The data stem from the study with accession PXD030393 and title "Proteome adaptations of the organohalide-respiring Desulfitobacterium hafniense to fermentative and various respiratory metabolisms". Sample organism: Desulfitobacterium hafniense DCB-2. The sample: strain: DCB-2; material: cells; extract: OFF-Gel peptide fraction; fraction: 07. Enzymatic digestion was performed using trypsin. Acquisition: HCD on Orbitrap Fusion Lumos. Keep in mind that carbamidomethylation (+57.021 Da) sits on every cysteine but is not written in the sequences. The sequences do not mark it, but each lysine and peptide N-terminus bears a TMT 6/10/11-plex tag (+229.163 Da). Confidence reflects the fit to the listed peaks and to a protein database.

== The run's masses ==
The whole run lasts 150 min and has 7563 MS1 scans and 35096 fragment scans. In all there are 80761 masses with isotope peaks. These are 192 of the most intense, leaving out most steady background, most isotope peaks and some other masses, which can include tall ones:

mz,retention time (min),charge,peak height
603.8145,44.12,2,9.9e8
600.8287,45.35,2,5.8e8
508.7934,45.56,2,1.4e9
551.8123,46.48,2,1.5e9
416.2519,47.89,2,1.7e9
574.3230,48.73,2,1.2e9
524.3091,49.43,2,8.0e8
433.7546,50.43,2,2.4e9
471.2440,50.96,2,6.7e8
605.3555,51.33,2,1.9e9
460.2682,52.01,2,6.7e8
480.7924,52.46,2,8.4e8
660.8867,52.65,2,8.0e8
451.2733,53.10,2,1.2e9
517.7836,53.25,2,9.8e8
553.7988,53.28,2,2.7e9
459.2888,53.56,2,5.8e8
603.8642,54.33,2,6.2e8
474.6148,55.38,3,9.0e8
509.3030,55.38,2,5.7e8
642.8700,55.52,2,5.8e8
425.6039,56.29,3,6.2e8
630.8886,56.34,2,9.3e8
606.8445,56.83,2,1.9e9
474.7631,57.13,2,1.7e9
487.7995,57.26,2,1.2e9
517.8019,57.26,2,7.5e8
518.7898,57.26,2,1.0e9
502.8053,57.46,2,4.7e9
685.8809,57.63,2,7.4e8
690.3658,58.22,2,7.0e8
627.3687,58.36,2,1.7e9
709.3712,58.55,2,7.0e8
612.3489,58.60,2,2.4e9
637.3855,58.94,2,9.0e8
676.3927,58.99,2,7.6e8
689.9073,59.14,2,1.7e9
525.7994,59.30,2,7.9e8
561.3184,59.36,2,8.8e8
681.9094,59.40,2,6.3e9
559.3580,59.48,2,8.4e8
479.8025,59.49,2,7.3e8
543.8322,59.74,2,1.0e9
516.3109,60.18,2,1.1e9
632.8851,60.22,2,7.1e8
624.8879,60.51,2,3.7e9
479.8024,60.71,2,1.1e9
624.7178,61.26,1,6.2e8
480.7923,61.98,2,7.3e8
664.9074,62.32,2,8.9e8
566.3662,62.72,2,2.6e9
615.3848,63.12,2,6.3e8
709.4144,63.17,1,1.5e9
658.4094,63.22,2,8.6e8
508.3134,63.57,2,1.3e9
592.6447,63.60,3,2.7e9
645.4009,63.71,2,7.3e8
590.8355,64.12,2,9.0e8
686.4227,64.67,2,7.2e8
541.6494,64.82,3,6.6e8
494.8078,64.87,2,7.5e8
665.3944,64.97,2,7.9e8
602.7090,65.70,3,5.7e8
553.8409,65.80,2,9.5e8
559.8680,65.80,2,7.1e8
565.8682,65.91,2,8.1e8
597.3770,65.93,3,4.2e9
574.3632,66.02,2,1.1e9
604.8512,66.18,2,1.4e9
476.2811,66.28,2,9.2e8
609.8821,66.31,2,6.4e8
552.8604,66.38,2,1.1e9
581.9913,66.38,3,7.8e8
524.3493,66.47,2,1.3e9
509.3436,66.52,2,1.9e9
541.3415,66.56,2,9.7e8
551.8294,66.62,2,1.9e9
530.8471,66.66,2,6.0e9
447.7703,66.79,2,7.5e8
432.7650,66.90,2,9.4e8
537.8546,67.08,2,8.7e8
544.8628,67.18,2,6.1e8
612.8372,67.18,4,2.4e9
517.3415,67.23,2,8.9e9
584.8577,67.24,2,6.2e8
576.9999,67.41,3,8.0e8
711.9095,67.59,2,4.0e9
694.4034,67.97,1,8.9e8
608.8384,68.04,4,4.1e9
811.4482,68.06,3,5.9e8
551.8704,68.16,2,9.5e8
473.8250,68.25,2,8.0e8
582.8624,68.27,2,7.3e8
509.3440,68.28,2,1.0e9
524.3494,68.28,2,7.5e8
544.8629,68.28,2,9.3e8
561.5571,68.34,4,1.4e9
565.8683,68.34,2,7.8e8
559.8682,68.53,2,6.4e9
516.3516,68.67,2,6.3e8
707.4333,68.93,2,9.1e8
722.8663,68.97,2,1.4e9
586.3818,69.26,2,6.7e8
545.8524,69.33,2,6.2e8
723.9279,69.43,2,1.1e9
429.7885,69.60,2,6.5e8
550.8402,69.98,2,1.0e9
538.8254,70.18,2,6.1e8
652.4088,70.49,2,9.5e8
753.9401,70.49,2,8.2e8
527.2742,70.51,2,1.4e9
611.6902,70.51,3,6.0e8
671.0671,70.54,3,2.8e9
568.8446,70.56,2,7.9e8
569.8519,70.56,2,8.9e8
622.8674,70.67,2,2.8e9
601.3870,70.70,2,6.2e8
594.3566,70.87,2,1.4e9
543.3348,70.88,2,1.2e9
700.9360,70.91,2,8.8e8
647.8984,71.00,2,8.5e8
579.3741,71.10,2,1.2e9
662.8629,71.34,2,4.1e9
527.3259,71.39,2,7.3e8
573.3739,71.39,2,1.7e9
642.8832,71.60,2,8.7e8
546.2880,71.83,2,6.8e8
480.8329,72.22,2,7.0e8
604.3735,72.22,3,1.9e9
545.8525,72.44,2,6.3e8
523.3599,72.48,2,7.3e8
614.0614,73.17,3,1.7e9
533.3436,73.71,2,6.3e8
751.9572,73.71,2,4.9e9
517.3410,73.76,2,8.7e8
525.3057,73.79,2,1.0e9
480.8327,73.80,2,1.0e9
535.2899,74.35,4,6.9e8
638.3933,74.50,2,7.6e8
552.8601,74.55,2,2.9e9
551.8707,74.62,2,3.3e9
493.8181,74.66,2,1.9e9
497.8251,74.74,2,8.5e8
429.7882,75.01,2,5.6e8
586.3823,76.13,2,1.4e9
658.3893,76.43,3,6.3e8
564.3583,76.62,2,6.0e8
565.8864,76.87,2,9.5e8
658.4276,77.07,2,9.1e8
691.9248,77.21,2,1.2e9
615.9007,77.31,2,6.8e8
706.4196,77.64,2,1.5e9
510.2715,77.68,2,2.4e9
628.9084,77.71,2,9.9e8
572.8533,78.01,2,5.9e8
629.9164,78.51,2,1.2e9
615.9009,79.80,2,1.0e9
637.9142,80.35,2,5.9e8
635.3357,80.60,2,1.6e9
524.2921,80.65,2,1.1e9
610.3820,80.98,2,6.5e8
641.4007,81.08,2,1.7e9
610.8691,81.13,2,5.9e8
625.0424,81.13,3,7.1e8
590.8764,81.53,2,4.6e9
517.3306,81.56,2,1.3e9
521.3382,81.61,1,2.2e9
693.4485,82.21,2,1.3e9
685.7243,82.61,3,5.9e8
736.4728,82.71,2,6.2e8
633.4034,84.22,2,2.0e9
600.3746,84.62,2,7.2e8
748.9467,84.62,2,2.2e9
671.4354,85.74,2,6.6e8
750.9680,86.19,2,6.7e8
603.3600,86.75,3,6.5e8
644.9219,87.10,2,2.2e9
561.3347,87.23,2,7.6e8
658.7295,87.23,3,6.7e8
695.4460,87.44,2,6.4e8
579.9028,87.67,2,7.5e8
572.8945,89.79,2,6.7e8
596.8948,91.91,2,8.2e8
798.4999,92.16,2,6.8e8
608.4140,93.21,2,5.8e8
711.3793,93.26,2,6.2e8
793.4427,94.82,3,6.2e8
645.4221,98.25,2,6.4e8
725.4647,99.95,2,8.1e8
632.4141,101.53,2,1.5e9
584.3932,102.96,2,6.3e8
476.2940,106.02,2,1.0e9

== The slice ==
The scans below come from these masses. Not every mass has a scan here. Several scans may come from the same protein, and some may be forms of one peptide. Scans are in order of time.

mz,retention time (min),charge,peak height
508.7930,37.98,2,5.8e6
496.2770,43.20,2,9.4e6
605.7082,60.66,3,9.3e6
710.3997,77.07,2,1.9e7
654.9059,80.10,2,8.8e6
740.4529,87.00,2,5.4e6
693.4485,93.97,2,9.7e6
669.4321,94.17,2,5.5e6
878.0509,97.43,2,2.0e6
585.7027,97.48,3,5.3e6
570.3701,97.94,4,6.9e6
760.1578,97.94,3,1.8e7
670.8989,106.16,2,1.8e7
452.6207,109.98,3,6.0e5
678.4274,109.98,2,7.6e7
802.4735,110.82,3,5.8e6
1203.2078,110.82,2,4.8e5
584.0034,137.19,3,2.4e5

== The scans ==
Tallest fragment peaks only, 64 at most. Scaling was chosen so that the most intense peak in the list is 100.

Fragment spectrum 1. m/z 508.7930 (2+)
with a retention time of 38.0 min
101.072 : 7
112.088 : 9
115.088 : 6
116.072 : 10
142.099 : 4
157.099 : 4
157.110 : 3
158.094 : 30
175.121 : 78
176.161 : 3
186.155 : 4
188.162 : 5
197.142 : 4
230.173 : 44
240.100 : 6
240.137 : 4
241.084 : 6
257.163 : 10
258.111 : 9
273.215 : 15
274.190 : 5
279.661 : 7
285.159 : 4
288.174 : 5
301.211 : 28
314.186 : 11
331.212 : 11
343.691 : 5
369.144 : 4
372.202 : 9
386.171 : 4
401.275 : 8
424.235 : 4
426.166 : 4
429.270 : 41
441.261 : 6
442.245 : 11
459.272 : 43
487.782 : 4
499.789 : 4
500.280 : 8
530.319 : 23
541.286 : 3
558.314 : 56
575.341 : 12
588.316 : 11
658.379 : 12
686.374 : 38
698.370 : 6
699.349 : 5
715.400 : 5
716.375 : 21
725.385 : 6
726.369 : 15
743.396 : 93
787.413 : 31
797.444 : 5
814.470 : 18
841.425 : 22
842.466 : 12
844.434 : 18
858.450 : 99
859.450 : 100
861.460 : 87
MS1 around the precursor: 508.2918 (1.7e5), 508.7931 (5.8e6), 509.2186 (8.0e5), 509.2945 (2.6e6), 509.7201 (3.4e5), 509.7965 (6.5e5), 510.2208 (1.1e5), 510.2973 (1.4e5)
Putative IDs:
  AQEQGVR: 0.99
Source protein: Stage 0 sporulation protein A homolog (Dhaf_4841, B8FZ84)
Peaks accounted for:
101.072 → immonium Q
112.088 → immonium R-NH3
157.099 → internal GV
157.110 → y1-H2O
158.094 → y1-NH3
175.121 → y1
230.173 → tag ion
240.100 → internal QE-H2O
257.163 → y2-NH3
258.111 → internal QE
273.215 → a1
274.190 → y2
285.159 → internal QGV
301.211 → b1
314.186 → y3-NH3
331.212 → y3
386.171 → internal QEQ
401.275 → a2
429.270 → b2
441.261 → y4-H2O
442.245 → y4-NH3
459.272 → y4
499.789 → prec-H2O^2
500.280 → prec-NH3^2
530.319 → a3
541.286 → b3-NH3
558.314 → b3
588.316 → y5
658.379 → a4
686.374 → b4
698.370 → y6-H2O
699.349 → y6-NH3
715.400 → a5
716.375 → y6
725.385 → b5-H2O
726.369 → b5-NH3
743.396 → b5
814.470 → a6
842.466 → b6

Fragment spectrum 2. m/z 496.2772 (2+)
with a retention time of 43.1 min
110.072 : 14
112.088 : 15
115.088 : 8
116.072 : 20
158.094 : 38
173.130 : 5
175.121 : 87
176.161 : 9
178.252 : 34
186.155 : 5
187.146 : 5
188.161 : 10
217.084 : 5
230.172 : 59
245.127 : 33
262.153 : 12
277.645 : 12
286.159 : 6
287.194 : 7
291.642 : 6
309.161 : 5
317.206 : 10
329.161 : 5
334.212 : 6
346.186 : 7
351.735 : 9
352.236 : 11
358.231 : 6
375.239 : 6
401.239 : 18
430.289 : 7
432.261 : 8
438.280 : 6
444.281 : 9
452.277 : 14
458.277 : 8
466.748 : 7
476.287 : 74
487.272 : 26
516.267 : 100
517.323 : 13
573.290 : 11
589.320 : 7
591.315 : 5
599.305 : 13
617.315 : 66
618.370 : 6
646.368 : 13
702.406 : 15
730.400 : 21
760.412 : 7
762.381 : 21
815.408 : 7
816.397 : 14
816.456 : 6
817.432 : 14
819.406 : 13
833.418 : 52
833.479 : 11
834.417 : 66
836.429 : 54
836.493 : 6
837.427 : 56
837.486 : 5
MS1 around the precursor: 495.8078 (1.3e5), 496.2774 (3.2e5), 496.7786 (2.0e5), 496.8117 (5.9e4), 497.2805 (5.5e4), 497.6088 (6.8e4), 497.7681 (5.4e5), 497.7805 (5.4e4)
Putative IDs:
  GNDTLSR: 0.99
Source protein: Transcription antitermination protein NusB (nusB, B8FQ61)
Peaks accounted for:
112.088 → immonium R-NH3
158.094 → y1-NH3
175.121 → y1
217.084 → internal DT
230.172 → tag ion
245.127 → y2-NH3
262.153 → y2
287.194 → b1
375.239 → y3
401.239 → b2
458.277 → y4-H2O
476.287 → y4
487.272 → prec-H2O^2
516.267 → b3
589.320 → a4
591.315 → y5
599.305 → b4-H2O
617.315 → b4
702.406 → a5
730.400 → b5
817.432 → b6

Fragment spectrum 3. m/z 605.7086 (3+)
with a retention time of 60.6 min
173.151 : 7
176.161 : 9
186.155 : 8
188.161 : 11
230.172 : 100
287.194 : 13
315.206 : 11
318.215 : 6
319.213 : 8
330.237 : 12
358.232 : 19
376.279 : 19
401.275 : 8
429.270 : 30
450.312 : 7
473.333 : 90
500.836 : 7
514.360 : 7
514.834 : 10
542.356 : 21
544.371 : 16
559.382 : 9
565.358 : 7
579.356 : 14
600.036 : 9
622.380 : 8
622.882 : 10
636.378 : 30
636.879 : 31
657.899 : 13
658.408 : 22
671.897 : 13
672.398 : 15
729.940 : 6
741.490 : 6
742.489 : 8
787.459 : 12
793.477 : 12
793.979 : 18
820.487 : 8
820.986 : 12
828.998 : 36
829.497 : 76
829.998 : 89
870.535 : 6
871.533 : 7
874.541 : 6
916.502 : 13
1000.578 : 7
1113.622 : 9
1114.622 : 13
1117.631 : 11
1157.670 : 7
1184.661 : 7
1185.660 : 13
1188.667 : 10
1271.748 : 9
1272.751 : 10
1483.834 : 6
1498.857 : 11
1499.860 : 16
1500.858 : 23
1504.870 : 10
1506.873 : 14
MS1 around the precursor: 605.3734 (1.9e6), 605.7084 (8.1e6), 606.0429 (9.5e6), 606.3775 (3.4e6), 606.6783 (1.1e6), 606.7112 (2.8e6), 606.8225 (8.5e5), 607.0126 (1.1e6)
Putative IDs:
  GAALKEENAPK: 0.99
Source protein: DZANK-type domain-containing protein (Dhaf_3401, B8FPI7)
Peaks accounted for:
230.172 → tag ion
287.194 → b1
330.237 → a2
358.232 → b2
376.279 → y1
401.275 → a3
429.270 → b3
450.312 → b5^2
473.333 → y2
514.360 → a4
514.834 → b6^2
542.356 → b4
544.371 → y3
579.356 → b7^2
600.036 → prec-NH3^3
636.378 → b8^2
636.879 → b8^2 M+1
671.897 → b9^2
672.398 → b9^2 M+1
787.459 → y5
916.502 → y6
1271.748 → b8
1272.751 → b8 M+1

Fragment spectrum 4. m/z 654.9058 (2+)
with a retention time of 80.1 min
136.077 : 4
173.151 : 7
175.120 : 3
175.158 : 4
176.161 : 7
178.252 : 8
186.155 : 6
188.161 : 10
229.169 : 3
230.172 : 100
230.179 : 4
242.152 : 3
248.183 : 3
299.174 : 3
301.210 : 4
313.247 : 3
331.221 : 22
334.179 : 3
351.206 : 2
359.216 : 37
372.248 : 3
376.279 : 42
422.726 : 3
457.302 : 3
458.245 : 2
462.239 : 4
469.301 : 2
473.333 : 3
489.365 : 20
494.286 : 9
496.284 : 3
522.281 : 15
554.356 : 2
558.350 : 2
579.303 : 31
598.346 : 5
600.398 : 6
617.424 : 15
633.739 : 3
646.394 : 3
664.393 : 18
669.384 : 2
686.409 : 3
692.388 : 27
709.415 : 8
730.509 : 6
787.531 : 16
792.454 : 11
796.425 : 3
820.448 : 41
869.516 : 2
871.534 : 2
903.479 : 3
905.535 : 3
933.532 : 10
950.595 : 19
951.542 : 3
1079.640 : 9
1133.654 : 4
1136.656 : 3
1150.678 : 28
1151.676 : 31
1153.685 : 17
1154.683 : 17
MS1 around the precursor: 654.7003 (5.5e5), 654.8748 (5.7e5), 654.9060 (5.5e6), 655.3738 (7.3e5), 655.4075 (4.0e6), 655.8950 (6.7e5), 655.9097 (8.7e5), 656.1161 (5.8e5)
Putative IDs:
  EYGLQIK: 0.99
Source protein: histidine kinase (Dhaf_1339, B8G277)
Peaks accounted for:
136.077 → immonium Y
230.172 → tag ion
242.152 → internal LQ
299.174 → internal GLQ
331.221 → a1
334.179 → internal YGL
359.216 → b1
376.279 → y1
462.239 → internal YGLQ
489.365 → y2
494.286 → a2
522.281 → b2
579.303 → b3
600.398 → y3-NH3
617.424 → y3
646.394 → prec-NH3^2
664.393 → a4
692.388 → b4
730.509 → y4
787.531 → y5
792.454 → a5
820.448 → b5
905.535 → a6
933.532 → b6
950.595 → y6

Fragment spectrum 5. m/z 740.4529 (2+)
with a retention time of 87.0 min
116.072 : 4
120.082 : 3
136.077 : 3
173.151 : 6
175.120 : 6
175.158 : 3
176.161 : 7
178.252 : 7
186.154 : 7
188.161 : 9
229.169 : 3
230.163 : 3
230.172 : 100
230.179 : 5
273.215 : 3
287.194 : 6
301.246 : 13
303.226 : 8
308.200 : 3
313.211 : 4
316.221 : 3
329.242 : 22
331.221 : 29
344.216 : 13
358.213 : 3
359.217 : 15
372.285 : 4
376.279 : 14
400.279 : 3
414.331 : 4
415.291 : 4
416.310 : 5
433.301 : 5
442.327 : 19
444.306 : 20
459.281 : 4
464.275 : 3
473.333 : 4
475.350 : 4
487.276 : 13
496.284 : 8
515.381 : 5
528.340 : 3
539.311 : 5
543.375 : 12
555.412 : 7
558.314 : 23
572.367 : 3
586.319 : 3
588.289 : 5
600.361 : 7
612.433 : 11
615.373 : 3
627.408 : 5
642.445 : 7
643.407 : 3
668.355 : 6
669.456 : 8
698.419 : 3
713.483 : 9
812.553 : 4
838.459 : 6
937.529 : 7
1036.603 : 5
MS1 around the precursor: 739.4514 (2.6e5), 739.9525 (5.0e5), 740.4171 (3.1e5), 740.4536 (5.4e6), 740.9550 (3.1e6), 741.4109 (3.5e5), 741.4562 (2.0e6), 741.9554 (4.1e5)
Putative IDs:
  TIVVAVEM(+31.99)K: 0.90
Source protein: Small ribosomal subunit protein uS17 (rpsQ, B8G1X5)
Peaks accounted for:
230.172 → tag ion
303.226 → a1
331.221 → b1
376.279 → y1
416.310 → a2
444.306 → b2
515.381 → a3
539.311 → y2
543.375 → b3
642.445 → b4
668.355 → y3
713.483 → b5
812.553 → b6
838.459 → y5
937.529 → y6
1036.603 → y7

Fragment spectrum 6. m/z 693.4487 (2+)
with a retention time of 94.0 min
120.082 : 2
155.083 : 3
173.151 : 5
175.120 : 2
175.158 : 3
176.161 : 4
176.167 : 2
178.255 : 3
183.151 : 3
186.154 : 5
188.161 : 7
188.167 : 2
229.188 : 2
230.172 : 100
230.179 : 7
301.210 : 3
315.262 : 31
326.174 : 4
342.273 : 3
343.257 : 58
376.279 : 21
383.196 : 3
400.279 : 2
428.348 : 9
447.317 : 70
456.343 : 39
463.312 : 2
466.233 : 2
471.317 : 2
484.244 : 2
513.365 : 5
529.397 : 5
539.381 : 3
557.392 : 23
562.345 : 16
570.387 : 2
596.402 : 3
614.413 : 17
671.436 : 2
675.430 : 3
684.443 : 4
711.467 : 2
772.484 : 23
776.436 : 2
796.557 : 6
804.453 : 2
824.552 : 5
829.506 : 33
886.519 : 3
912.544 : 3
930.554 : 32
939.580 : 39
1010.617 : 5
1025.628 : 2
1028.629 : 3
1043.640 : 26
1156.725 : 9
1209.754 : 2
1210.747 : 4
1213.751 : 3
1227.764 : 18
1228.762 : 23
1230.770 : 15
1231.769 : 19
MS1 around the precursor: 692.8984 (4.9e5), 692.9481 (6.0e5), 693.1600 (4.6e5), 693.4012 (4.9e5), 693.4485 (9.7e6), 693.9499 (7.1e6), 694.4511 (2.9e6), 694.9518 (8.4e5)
Putative IDs:
  LLTGPLDAK: 0.99
Source protein: DUF4317 family protein (Dhaf_2494, B8FUA8)
Peaks accounted for:
155.083 → internal GP
230.172 → tag ion
315.262 → a1
326.174 → internal PLD
343.257 → b1
376.279 → y1
383.196 → internal GPLD
428.348 → a2
447.317 → y2
456.343 → b2
529.397 → a3
539.381 → b3-H2O
557.392 → b3
562.345 → y3
596.402 → b4-H2O
614.413 → b4
675.430 → y4
684.443 → prec-H2O^2
711.467 → b5
772.484 → y5
796.557 → a6
824.552 → b6
829.506 → y6
912.544 → y7-H2O
930.554 → y7
939.580 → b7
1010.617 → b8
1025.628 → y8-H2O
1043.640 → y8

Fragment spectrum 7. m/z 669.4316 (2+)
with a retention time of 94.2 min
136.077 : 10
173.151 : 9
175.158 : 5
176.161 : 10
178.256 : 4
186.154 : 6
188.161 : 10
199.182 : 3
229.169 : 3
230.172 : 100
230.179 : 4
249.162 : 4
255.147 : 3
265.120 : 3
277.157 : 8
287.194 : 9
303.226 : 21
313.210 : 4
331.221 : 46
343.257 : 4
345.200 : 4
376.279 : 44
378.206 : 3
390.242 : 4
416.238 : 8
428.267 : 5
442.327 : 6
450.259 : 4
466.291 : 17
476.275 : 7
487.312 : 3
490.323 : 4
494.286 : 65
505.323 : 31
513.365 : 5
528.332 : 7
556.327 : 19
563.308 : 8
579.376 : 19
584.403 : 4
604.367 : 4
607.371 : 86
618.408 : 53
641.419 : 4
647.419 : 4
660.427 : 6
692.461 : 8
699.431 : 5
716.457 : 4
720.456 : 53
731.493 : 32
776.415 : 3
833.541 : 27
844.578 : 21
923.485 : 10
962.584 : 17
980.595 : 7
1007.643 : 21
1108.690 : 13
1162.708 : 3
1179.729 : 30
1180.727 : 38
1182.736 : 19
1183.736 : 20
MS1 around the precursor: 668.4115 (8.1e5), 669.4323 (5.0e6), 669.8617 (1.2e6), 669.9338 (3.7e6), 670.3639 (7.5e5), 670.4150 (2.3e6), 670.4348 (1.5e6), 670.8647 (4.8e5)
Putative IDs:
  TYLILEK: 0.99
Source protein: histidine kinase (Dhaf_1339, B8G277)
Peaks accounted for:
136.077 → immonium Y
230.172 → tag ion
249.162 → internal YL-CO
277.157 → internal YL
303.226 → a1
331.221 → b1
376.279 → y1
390.242 → internal YLI
466.291 → a2
476.275 → b2-H2O
487.312 → y2-H2O
494.286 → b2
505.323 → y2
579.376 → a3
607.371 → b3
618.408 → y3
660.427 → prec-H2O^2
692.461 → a4
720.456 → b4
731.493 → y4
833.541 → b5
844.578 → y5
962.584 → b6
1007.643 → y6

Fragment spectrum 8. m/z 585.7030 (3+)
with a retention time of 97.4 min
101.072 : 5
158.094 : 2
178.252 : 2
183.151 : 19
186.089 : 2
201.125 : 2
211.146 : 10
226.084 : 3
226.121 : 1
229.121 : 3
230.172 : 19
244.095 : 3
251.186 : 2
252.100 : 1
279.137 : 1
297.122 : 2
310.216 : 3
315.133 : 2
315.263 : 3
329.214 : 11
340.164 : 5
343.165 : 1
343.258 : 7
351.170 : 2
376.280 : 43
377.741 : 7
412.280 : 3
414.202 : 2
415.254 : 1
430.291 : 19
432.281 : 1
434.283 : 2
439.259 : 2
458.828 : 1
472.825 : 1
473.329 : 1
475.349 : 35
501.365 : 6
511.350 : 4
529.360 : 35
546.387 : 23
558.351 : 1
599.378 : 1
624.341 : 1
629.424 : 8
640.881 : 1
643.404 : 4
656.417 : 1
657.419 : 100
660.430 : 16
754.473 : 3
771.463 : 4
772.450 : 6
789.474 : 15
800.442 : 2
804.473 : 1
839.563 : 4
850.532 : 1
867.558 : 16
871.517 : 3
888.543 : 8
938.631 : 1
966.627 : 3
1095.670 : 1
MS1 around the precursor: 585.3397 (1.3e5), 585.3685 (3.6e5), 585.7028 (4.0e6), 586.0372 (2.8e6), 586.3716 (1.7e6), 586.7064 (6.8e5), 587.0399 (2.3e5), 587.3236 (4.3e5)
Putative IDs:
  LSVQPLVENAVK: 0.99
Source protein: histidine kinase (Dhaf_1339, B8G277)
Peaks accounted for:
101.072 → immonium Q
158.094 → internal NA-CO
183.151 → internal PL-CO
186.089 → internal NA
201.125 → internal VE-CO
211.146 → internal PL
226.084 → internal EN-H2O
226.121 → internal QP
229.121 → internal VE
230.172 → tag ion
244.095 → internal EN
297.122 → internal ENA-H2O
310.216 → internal PLV
315.133 → internal ENA
315.263 → a1
343.165 → internal VEN
343.258 → b1
376.280 → y1
412.280 → b2-H2O
414.202 → internal VENA
430.291 → b2
439.259 → internal PLVE
475.349 → y2
501.365 → a3
511.350 → b3-H2O
529.360 → b3
546.387 → y3
624.341 → internal PLVENA
629.424 → a4
643.404 → y4-NH3
657.419 → b4
660.430 → y4
754.473 → b5
771.463 → y5-H2O
772.450 → y5-NH3
789.474 → y5
839.563 → a6
850.532 → b6-NH3
867.558 → b6
871.517 → y6-NH3
888.543 → y6
938.631 → a7
966.627 → b7
1095.670 → b8

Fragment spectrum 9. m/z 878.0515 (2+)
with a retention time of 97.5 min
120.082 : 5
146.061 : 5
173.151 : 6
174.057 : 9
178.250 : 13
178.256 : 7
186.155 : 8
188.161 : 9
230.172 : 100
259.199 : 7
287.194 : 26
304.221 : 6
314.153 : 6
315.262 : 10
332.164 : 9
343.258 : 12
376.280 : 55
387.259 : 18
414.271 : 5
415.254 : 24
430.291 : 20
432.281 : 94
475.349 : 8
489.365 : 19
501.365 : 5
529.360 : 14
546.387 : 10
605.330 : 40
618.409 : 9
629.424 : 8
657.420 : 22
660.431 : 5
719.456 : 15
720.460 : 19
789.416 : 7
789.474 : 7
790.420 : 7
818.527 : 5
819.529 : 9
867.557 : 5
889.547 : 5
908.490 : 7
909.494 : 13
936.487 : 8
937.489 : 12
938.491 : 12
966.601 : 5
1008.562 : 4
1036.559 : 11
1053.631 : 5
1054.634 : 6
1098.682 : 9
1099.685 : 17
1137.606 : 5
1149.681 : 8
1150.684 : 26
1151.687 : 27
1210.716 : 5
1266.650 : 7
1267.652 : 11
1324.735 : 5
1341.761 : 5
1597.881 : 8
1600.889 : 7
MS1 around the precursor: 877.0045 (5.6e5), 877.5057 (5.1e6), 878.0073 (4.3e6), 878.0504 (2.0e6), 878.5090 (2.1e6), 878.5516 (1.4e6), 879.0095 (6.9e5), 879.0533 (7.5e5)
The same neutral mass as scan 8, in a different charge state and at about the same time. Recurring here: scan 8's b3, b4, b6, y1, y2, y3, y4 and y5.
Putative IDs:
  LSVQPLVENAVK: 0.99
Source protein: histidine kinase (Dhaf_1339, B8G277)
Peaks accounted for:
230.172 → tag ion
315.262 → a1
343.258 → b1
376.280 → y1
430.291 → b2
475.349 → y2
501.365 → a3
529.360 → b3
546.387 → y3
629.424 → a4
657.420 → b4
660.431 → y4
789.474 → y5
867.557 → b6
1098.682 → y8

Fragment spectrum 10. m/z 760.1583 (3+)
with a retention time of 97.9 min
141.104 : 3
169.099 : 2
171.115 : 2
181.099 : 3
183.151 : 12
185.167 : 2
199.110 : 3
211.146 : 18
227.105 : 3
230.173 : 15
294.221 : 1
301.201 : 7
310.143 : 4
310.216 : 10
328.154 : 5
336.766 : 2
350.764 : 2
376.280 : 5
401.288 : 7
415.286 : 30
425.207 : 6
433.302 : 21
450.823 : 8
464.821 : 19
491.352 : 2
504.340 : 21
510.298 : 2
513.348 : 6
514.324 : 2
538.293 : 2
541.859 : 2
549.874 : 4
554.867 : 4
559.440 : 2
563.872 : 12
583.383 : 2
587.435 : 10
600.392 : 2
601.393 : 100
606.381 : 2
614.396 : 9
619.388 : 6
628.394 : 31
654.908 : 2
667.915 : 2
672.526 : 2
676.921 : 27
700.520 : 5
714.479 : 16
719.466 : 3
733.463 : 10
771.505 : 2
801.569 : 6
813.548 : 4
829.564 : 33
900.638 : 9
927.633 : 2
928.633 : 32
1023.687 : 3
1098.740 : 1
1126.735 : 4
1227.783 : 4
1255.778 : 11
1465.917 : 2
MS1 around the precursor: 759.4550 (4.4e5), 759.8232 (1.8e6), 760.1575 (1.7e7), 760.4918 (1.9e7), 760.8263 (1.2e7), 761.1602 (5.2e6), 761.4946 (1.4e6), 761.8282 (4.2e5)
Putative IDs:
  KLEVPTEPLVIPAGK: 0.99
Source protein: DUF881 domain-containing protein (Dhaf_0147, B8FZD2)
Peaks accounted for:
141.104 → internal PA-CO
169.099 → internal PA
171.115 → internal PT-CO
181.099 → internal PT-H2O
183.151 → internal PL-CO
199.110 → internal PT
211.146 → internal PL
227.105 → internal EP
230.173 → tag ion
294.221 → b1^2
301.201 → y4^2
310.143 → internal PTE-H2O
310.216 → internal PLV
328.154 → internal PTE
350.764 → b2^2
376.280 → y1
415.286 → b3^2
425.207 → internal PTEP
433.302 → y2
464.821 → b4^2
504.340 → y3
513.348 → b5^2
538.293 → internal PTEPL
554.867 → b6-H2O^2
559.440 → a1
563.872 → b6^2
583.383 → y4-H2O
587.435 → b1
601.393 → y4
619.388 → b7-H2O^2
628.394 → b7^2
667.915 → b8-H2O^2
672.526 → a2
676.921 → b8^2
700.520 → b2
714.479 → y5
733.463 → b9^2
801.569 → a3
813.548 → y6
829.564 → b3
900.638 → a4
928.633 → b4
1023.687 → y8
1098.740 → a6
1126.735 → b6
1227.783 → a7
1255.778 → b7
1465.917 → b9

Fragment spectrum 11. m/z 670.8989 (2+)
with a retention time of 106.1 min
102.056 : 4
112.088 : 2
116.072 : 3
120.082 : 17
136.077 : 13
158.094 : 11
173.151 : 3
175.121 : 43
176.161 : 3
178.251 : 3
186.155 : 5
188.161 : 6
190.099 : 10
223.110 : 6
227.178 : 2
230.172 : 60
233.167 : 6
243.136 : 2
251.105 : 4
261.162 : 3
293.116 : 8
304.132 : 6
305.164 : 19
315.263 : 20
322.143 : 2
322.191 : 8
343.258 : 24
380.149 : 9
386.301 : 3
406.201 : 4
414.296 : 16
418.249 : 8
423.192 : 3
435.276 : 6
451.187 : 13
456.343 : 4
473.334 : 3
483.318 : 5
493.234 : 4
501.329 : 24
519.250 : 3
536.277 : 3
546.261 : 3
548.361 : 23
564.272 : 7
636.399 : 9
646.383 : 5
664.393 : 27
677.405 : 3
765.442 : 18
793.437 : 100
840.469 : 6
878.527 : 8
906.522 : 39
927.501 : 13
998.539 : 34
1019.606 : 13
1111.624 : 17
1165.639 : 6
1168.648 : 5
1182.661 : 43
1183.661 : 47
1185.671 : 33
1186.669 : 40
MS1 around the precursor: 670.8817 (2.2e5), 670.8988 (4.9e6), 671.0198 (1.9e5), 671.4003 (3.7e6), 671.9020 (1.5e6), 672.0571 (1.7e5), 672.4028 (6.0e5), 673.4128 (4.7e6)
Putative IDs:
  LASYEILFR: 0.99
Source protein: Transcription antitermination protein NusB (nusB, B8FQ61)
Peaks accounted for:
102.056 → immonium E
112.088 → immonium R-NH3
120.082 → immonium F
136.077 → immonium Y
158.094 → y1-NH3
175.121 → y1
223.110 → internal SY-CO
227.178 → internal IL
230.172 → tag ion
233.167 → internal LF-CO
243.136 → internal EI
251.105 → internal SY
261.162 → internal LF
293.116 → internal YE
304.132 → internal ASY-H2O
305.164 → y2-NH3
315.263 → a1
322.143 → internal ASY
322.191 → y2
343.258 → b1
380.149 → internal SYE
386.301 → a2
406.201 → internal YEI
414.296 → b2
418.249 → y3-NH3
435.276 → y3
451.187 → internal ASYE
473.334 → a3
483.318 → b3-H2O
493.234 → internal SYEI
501.329 → b3
548.361 → y4
636.399 → a4
646.383 → b4-H2O
664.393 → b4
677.405 → y5
765.442 → a5
793.437 → b5
840.469 → y6
878.527 → a6
906.522 → b6
927.501 → y7
998.539 → y8
1019.606 → b7

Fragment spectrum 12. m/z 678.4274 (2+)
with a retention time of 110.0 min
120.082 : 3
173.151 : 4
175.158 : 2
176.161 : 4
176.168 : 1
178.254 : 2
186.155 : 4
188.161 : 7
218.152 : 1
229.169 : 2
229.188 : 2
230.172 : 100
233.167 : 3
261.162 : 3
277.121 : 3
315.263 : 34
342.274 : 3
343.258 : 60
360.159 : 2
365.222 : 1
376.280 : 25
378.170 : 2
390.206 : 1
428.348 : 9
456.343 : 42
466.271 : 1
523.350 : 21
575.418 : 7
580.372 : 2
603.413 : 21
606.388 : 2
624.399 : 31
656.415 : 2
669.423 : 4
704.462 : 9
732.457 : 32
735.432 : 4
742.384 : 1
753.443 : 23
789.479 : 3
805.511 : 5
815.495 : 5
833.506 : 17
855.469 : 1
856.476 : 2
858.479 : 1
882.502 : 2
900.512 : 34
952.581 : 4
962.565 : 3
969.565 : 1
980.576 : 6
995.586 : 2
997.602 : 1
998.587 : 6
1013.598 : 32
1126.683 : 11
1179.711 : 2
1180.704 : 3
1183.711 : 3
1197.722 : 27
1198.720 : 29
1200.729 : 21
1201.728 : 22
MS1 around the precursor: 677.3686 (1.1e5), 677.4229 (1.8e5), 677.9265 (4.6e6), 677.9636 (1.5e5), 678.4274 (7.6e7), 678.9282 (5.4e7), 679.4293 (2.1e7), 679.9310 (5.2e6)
Putative IDs:
  LLFETFK: 0.99
Source protein: Stage 0 sporulation protein A homolog (Dhaf_4841, B8FZ84)
Peaks accounted for:
120.082 → immonium F
230.172 → tag ion
233.167 → internal LF-CO
261.162 → internal LF
277.121 → internal FE
315.263 → a1
343.258 → b1
360.159 → internal FET-H2O
376.280 → y1
378.170 → internal FET
390.206 → internal LFE
428.348 → a2
456.343 → b2
523.350 → y2
575.418 → a3
603.413 → b3
606.388 → y3-H2O
624.399 → y3
669.423 → prec-H2O^2
704.462 → a4
732.457 → b4
735.432 → y4-H2O
753.443 → y4
805.511 → a5
815.495 → b5-H2O
833.506 → b5
882.502 → y5-H2O
900.512 → y5
952.581 → a6
962.565 → b6-H2O
980.576 → b6
995.586 → y6-H2O
1013.598 → y6

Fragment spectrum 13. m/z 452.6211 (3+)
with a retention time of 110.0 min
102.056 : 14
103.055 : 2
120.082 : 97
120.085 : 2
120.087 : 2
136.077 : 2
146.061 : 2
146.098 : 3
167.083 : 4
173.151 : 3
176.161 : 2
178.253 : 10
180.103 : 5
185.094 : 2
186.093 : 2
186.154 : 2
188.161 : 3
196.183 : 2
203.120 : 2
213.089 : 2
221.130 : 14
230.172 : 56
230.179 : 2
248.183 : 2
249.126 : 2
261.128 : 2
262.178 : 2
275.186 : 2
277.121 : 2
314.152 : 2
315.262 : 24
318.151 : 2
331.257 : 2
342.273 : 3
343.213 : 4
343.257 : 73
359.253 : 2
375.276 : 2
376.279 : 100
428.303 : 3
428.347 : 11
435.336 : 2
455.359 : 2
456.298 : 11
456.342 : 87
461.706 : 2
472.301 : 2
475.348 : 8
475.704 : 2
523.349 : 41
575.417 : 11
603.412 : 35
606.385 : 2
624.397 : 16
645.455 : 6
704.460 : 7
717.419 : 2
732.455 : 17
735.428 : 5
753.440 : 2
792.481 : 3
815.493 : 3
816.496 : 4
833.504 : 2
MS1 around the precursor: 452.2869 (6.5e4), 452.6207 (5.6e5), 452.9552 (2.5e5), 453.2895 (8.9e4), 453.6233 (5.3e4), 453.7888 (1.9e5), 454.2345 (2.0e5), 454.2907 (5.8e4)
The same neutral mass as scan 12, in a different charge state and at about the same time. The peaks in common include scan 12's b2, b3, b4, b5, y1, y2, y3 and y4.
Putative IDs:
  LLFETFK: 0.99
Source protein: Stage 0 sporulation protein A homolog (Dhaf_4841, B8FZ84)
Peaks accounted for:
102.056 → immonium E
120.082 → immonium F
221.130 → internal TF-CO
230.172 → tag ion
249.126 → internal TF
262.178 → y2^2
277.121 → internal FE
315.262 → a1
343.257 → b1
359.253 → y1-NH3
376.279 → y1
428.347 → a2
456.342 → b2
523.349 → y2
575.417 → a3
603.412 → b3
606.385 → y3-H2O
624.397 → y3
704.460 → a4
732.455 → b4
735.428 → y4-H2O
753.440 → y4
815.493 → b5-H2O
833.504 → b5

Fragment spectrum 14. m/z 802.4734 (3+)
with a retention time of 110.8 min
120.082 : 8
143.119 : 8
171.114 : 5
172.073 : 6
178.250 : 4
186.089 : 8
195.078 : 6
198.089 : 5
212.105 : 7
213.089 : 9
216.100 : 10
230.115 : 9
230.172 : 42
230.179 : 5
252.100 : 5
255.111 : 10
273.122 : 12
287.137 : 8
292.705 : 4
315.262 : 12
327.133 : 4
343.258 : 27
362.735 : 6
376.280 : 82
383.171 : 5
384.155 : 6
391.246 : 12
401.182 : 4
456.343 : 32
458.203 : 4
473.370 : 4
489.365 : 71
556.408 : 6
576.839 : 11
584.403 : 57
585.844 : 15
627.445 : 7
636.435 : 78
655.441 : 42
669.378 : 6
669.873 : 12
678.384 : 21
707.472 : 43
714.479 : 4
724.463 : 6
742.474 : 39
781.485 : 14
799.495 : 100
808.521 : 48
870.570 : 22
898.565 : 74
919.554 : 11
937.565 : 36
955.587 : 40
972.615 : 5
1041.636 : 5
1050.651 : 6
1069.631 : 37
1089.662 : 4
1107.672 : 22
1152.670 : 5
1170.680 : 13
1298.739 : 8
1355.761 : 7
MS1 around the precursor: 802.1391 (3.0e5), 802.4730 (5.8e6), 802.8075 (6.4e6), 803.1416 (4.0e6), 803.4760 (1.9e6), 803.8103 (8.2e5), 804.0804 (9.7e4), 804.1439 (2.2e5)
Putative IDs:
  ILQASGVGNTQGLETAFLK: 0.99
Source protein: DUF4317 family protein (Dhaf_2494, B8FUA8)
Peaks accounted for:
120.082 → immonium F
143.119 → internal GL-CO
171.114 → internal GL
172.073 → internal GN
186.089 → internal QG
198.089 → internal NT-H2O
212.105 → internal TQ-H2O
216.100 → internal NT
230.115 → internal TQ
230.172 → tag ion
255.111 → internal GNT-H2O
273.122 → internal GNT
287.137 → internal QAS
315.262 → a1
343.258 → b1
376.280 → y1
401.182 → internal GNTQ
456.343 → b2
489.365 → y2
556.408 → a3
584.403 → b3
627.445 → a4
636.435 → y3
655.441 → b4
707.472 → y4
714.479 → a5
724.463 → b5-H2O
742.474 → b5
781.485 → b6-H2O
799.495 → b6
808.521 → y5
870.570 → a7
898.565 → b7
919.554 → y6-H2O
937.565 → y6
955.587 → b8
1041.636 → a9
1050.651 → y7
1069.631 → b9
1089.662 → y8-H2O
1107.672 → y8
1152.670 → b10-H2O
1170.680 → b10
1298.739 → b11
1355.761 → b12

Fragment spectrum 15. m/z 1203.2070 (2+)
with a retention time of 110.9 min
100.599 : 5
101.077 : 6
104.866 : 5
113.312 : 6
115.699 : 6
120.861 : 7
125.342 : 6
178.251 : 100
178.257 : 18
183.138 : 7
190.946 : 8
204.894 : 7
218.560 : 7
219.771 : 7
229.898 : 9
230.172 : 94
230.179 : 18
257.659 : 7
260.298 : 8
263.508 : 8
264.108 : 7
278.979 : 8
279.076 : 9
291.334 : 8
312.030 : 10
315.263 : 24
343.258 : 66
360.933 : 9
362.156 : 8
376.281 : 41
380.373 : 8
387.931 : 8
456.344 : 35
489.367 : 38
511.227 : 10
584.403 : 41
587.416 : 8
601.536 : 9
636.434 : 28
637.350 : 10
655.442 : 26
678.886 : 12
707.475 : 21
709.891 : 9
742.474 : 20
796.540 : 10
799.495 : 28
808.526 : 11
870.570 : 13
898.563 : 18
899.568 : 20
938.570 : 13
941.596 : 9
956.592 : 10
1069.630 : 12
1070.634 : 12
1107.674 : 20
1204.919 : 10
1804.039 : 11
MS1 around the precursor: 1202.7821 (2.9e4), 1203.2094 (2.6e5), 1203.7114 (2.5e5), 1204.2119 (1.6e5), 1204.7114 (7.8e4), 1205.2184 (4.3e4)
The same neutral mass as scan 14, at another charge and at about the same time. Shared peaks include that scan's b7, b9, y1, y2, y3, y4, y5 and y8.
Putative IDs:
  ILQASGVGNTQGLETAFLK: 0.99
Source protein: DUF4317 family protein (Dhaf_2494, B8FUA8)
Peaks accounted for:
230.172 → tag ion
315.263 → a1
343.258 → b1
376.281 → y1
456.344 → b2
489.367 → y2
584.403 → b3
636.434 → y3
655.442 → b4
707.475 → y4
742.474 → b5
799.495 → b6
808.526 → y5
870.570 → a7
898.563 → b7
899.568 → b7 M+1
938.570 → b8-NH3
1069.630 → b9
1070.634 → b9 M+1
1107.674 → y8

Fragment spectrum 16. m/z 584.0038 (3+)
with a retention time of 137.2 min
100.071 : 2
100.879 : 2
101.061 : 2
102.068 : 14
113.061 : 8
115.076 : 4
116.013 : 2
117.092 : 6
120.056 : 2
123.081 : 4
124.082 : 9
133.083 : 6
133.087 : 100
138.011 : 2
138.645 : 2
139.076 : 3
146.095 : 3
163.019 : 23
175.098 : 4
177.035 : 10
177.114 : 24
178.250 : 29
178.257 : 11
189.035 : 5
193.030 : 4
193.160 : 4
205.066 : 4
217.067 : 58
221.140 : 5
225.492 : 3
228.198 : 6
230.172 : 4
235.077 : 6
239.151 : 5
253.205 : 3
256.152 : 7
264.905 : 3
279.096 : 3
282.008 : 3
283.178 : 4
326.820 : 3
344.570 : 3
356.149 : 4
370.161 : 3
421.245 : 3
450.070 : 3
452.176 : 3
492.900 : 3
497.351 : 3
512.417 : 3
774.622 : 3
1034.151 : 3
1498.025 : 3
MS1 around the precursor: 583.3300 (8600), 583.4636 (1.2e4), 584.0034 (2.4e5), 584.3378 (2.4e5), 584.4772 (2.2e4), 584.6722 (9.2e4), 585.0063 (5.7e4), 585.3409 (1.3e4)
Putative IDs: unassigned

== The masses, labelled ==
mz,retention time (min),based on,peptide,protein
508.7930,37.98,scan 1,AQEQGVR,Stage 0 sporulation protein A homolog (B8FZ84)
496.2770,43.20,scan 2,GNDTLSR,nusB
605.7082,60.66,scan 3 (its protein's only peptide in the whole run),GAALKEENAPK,DZANK-type domain-containing protein (B8FPI7) (rests on one peptide)
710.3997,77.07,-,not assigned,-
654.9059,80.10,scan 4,EYGLQIK,histidine kinase (B8G277)
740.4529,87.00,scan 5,TIVVAVEM(+31.99)K,rpsQ
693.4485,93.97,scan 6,LLTGPLDAK,DUF4317 family protein (B8FUA8)
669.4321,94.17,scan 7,TYLILEK,histidine kinase (B8G277)
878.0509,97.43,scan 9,LSVQPLVENAVK,histidine kinase (B8G277)
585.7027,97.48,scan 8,LSVQPLVENAVK,histidine kinase (B8G277)
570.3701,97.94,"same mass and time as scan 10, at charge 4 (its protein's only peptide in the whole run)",KLEVPTEPLVIPAGK,DUF881 domain-containing protein (B8FZD2) (rests on one peptide)
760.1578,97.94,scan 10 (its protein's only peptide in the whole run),KLEVPTEPLVIPAGK,DUF881 domain-containing protein (B8FZD2) (rests on one peptide)
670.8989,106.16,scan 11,LASYEILFR,nusB
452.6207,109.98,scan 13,LLFETFK,Stage 0 sporulation protein A homolog (B8FZ84)
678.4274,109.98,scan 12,LLFETFK,Stage 0 sporulation protein A homolog (B8FZ84)
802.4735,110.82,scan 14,ILQASGVGNTQGLETAFLK,DUF4317 family protein (B8FUA8)
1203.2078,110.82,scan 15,ILQASGVGNTQGLETAFLK,DUF4317 family protein (B8FUA8)
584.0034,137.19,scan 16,not assigned,-

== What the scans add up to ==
- Scans 1, 12 and 13: 2 peptides of Stage 0 sporulation protein A homolog (Dhaf_4841, B8FZ84). These scans cover residues 16-22 and 91-97 of its 118 residues.
- Scans 2 and 11: 2 peptides of Transcription antitermination protein NusB (nusB, B8FQ61). These scans cover residues 87-95 and 141-147 of its 148 residues.
- Scans 4, 7, 8 and 9: 3 peptides of histidine kinase (Dhaf_1339, B8G277). These scans cover residues 282-288, 313-324 and 393-399 of its 426 residues.
- Scans 6, 14 and 15: 2 peptides of DUF4317 family protein (Dhaf_2494, B8FUA8). These scans cover residues 63-71 and 296-314 of its 387 residues.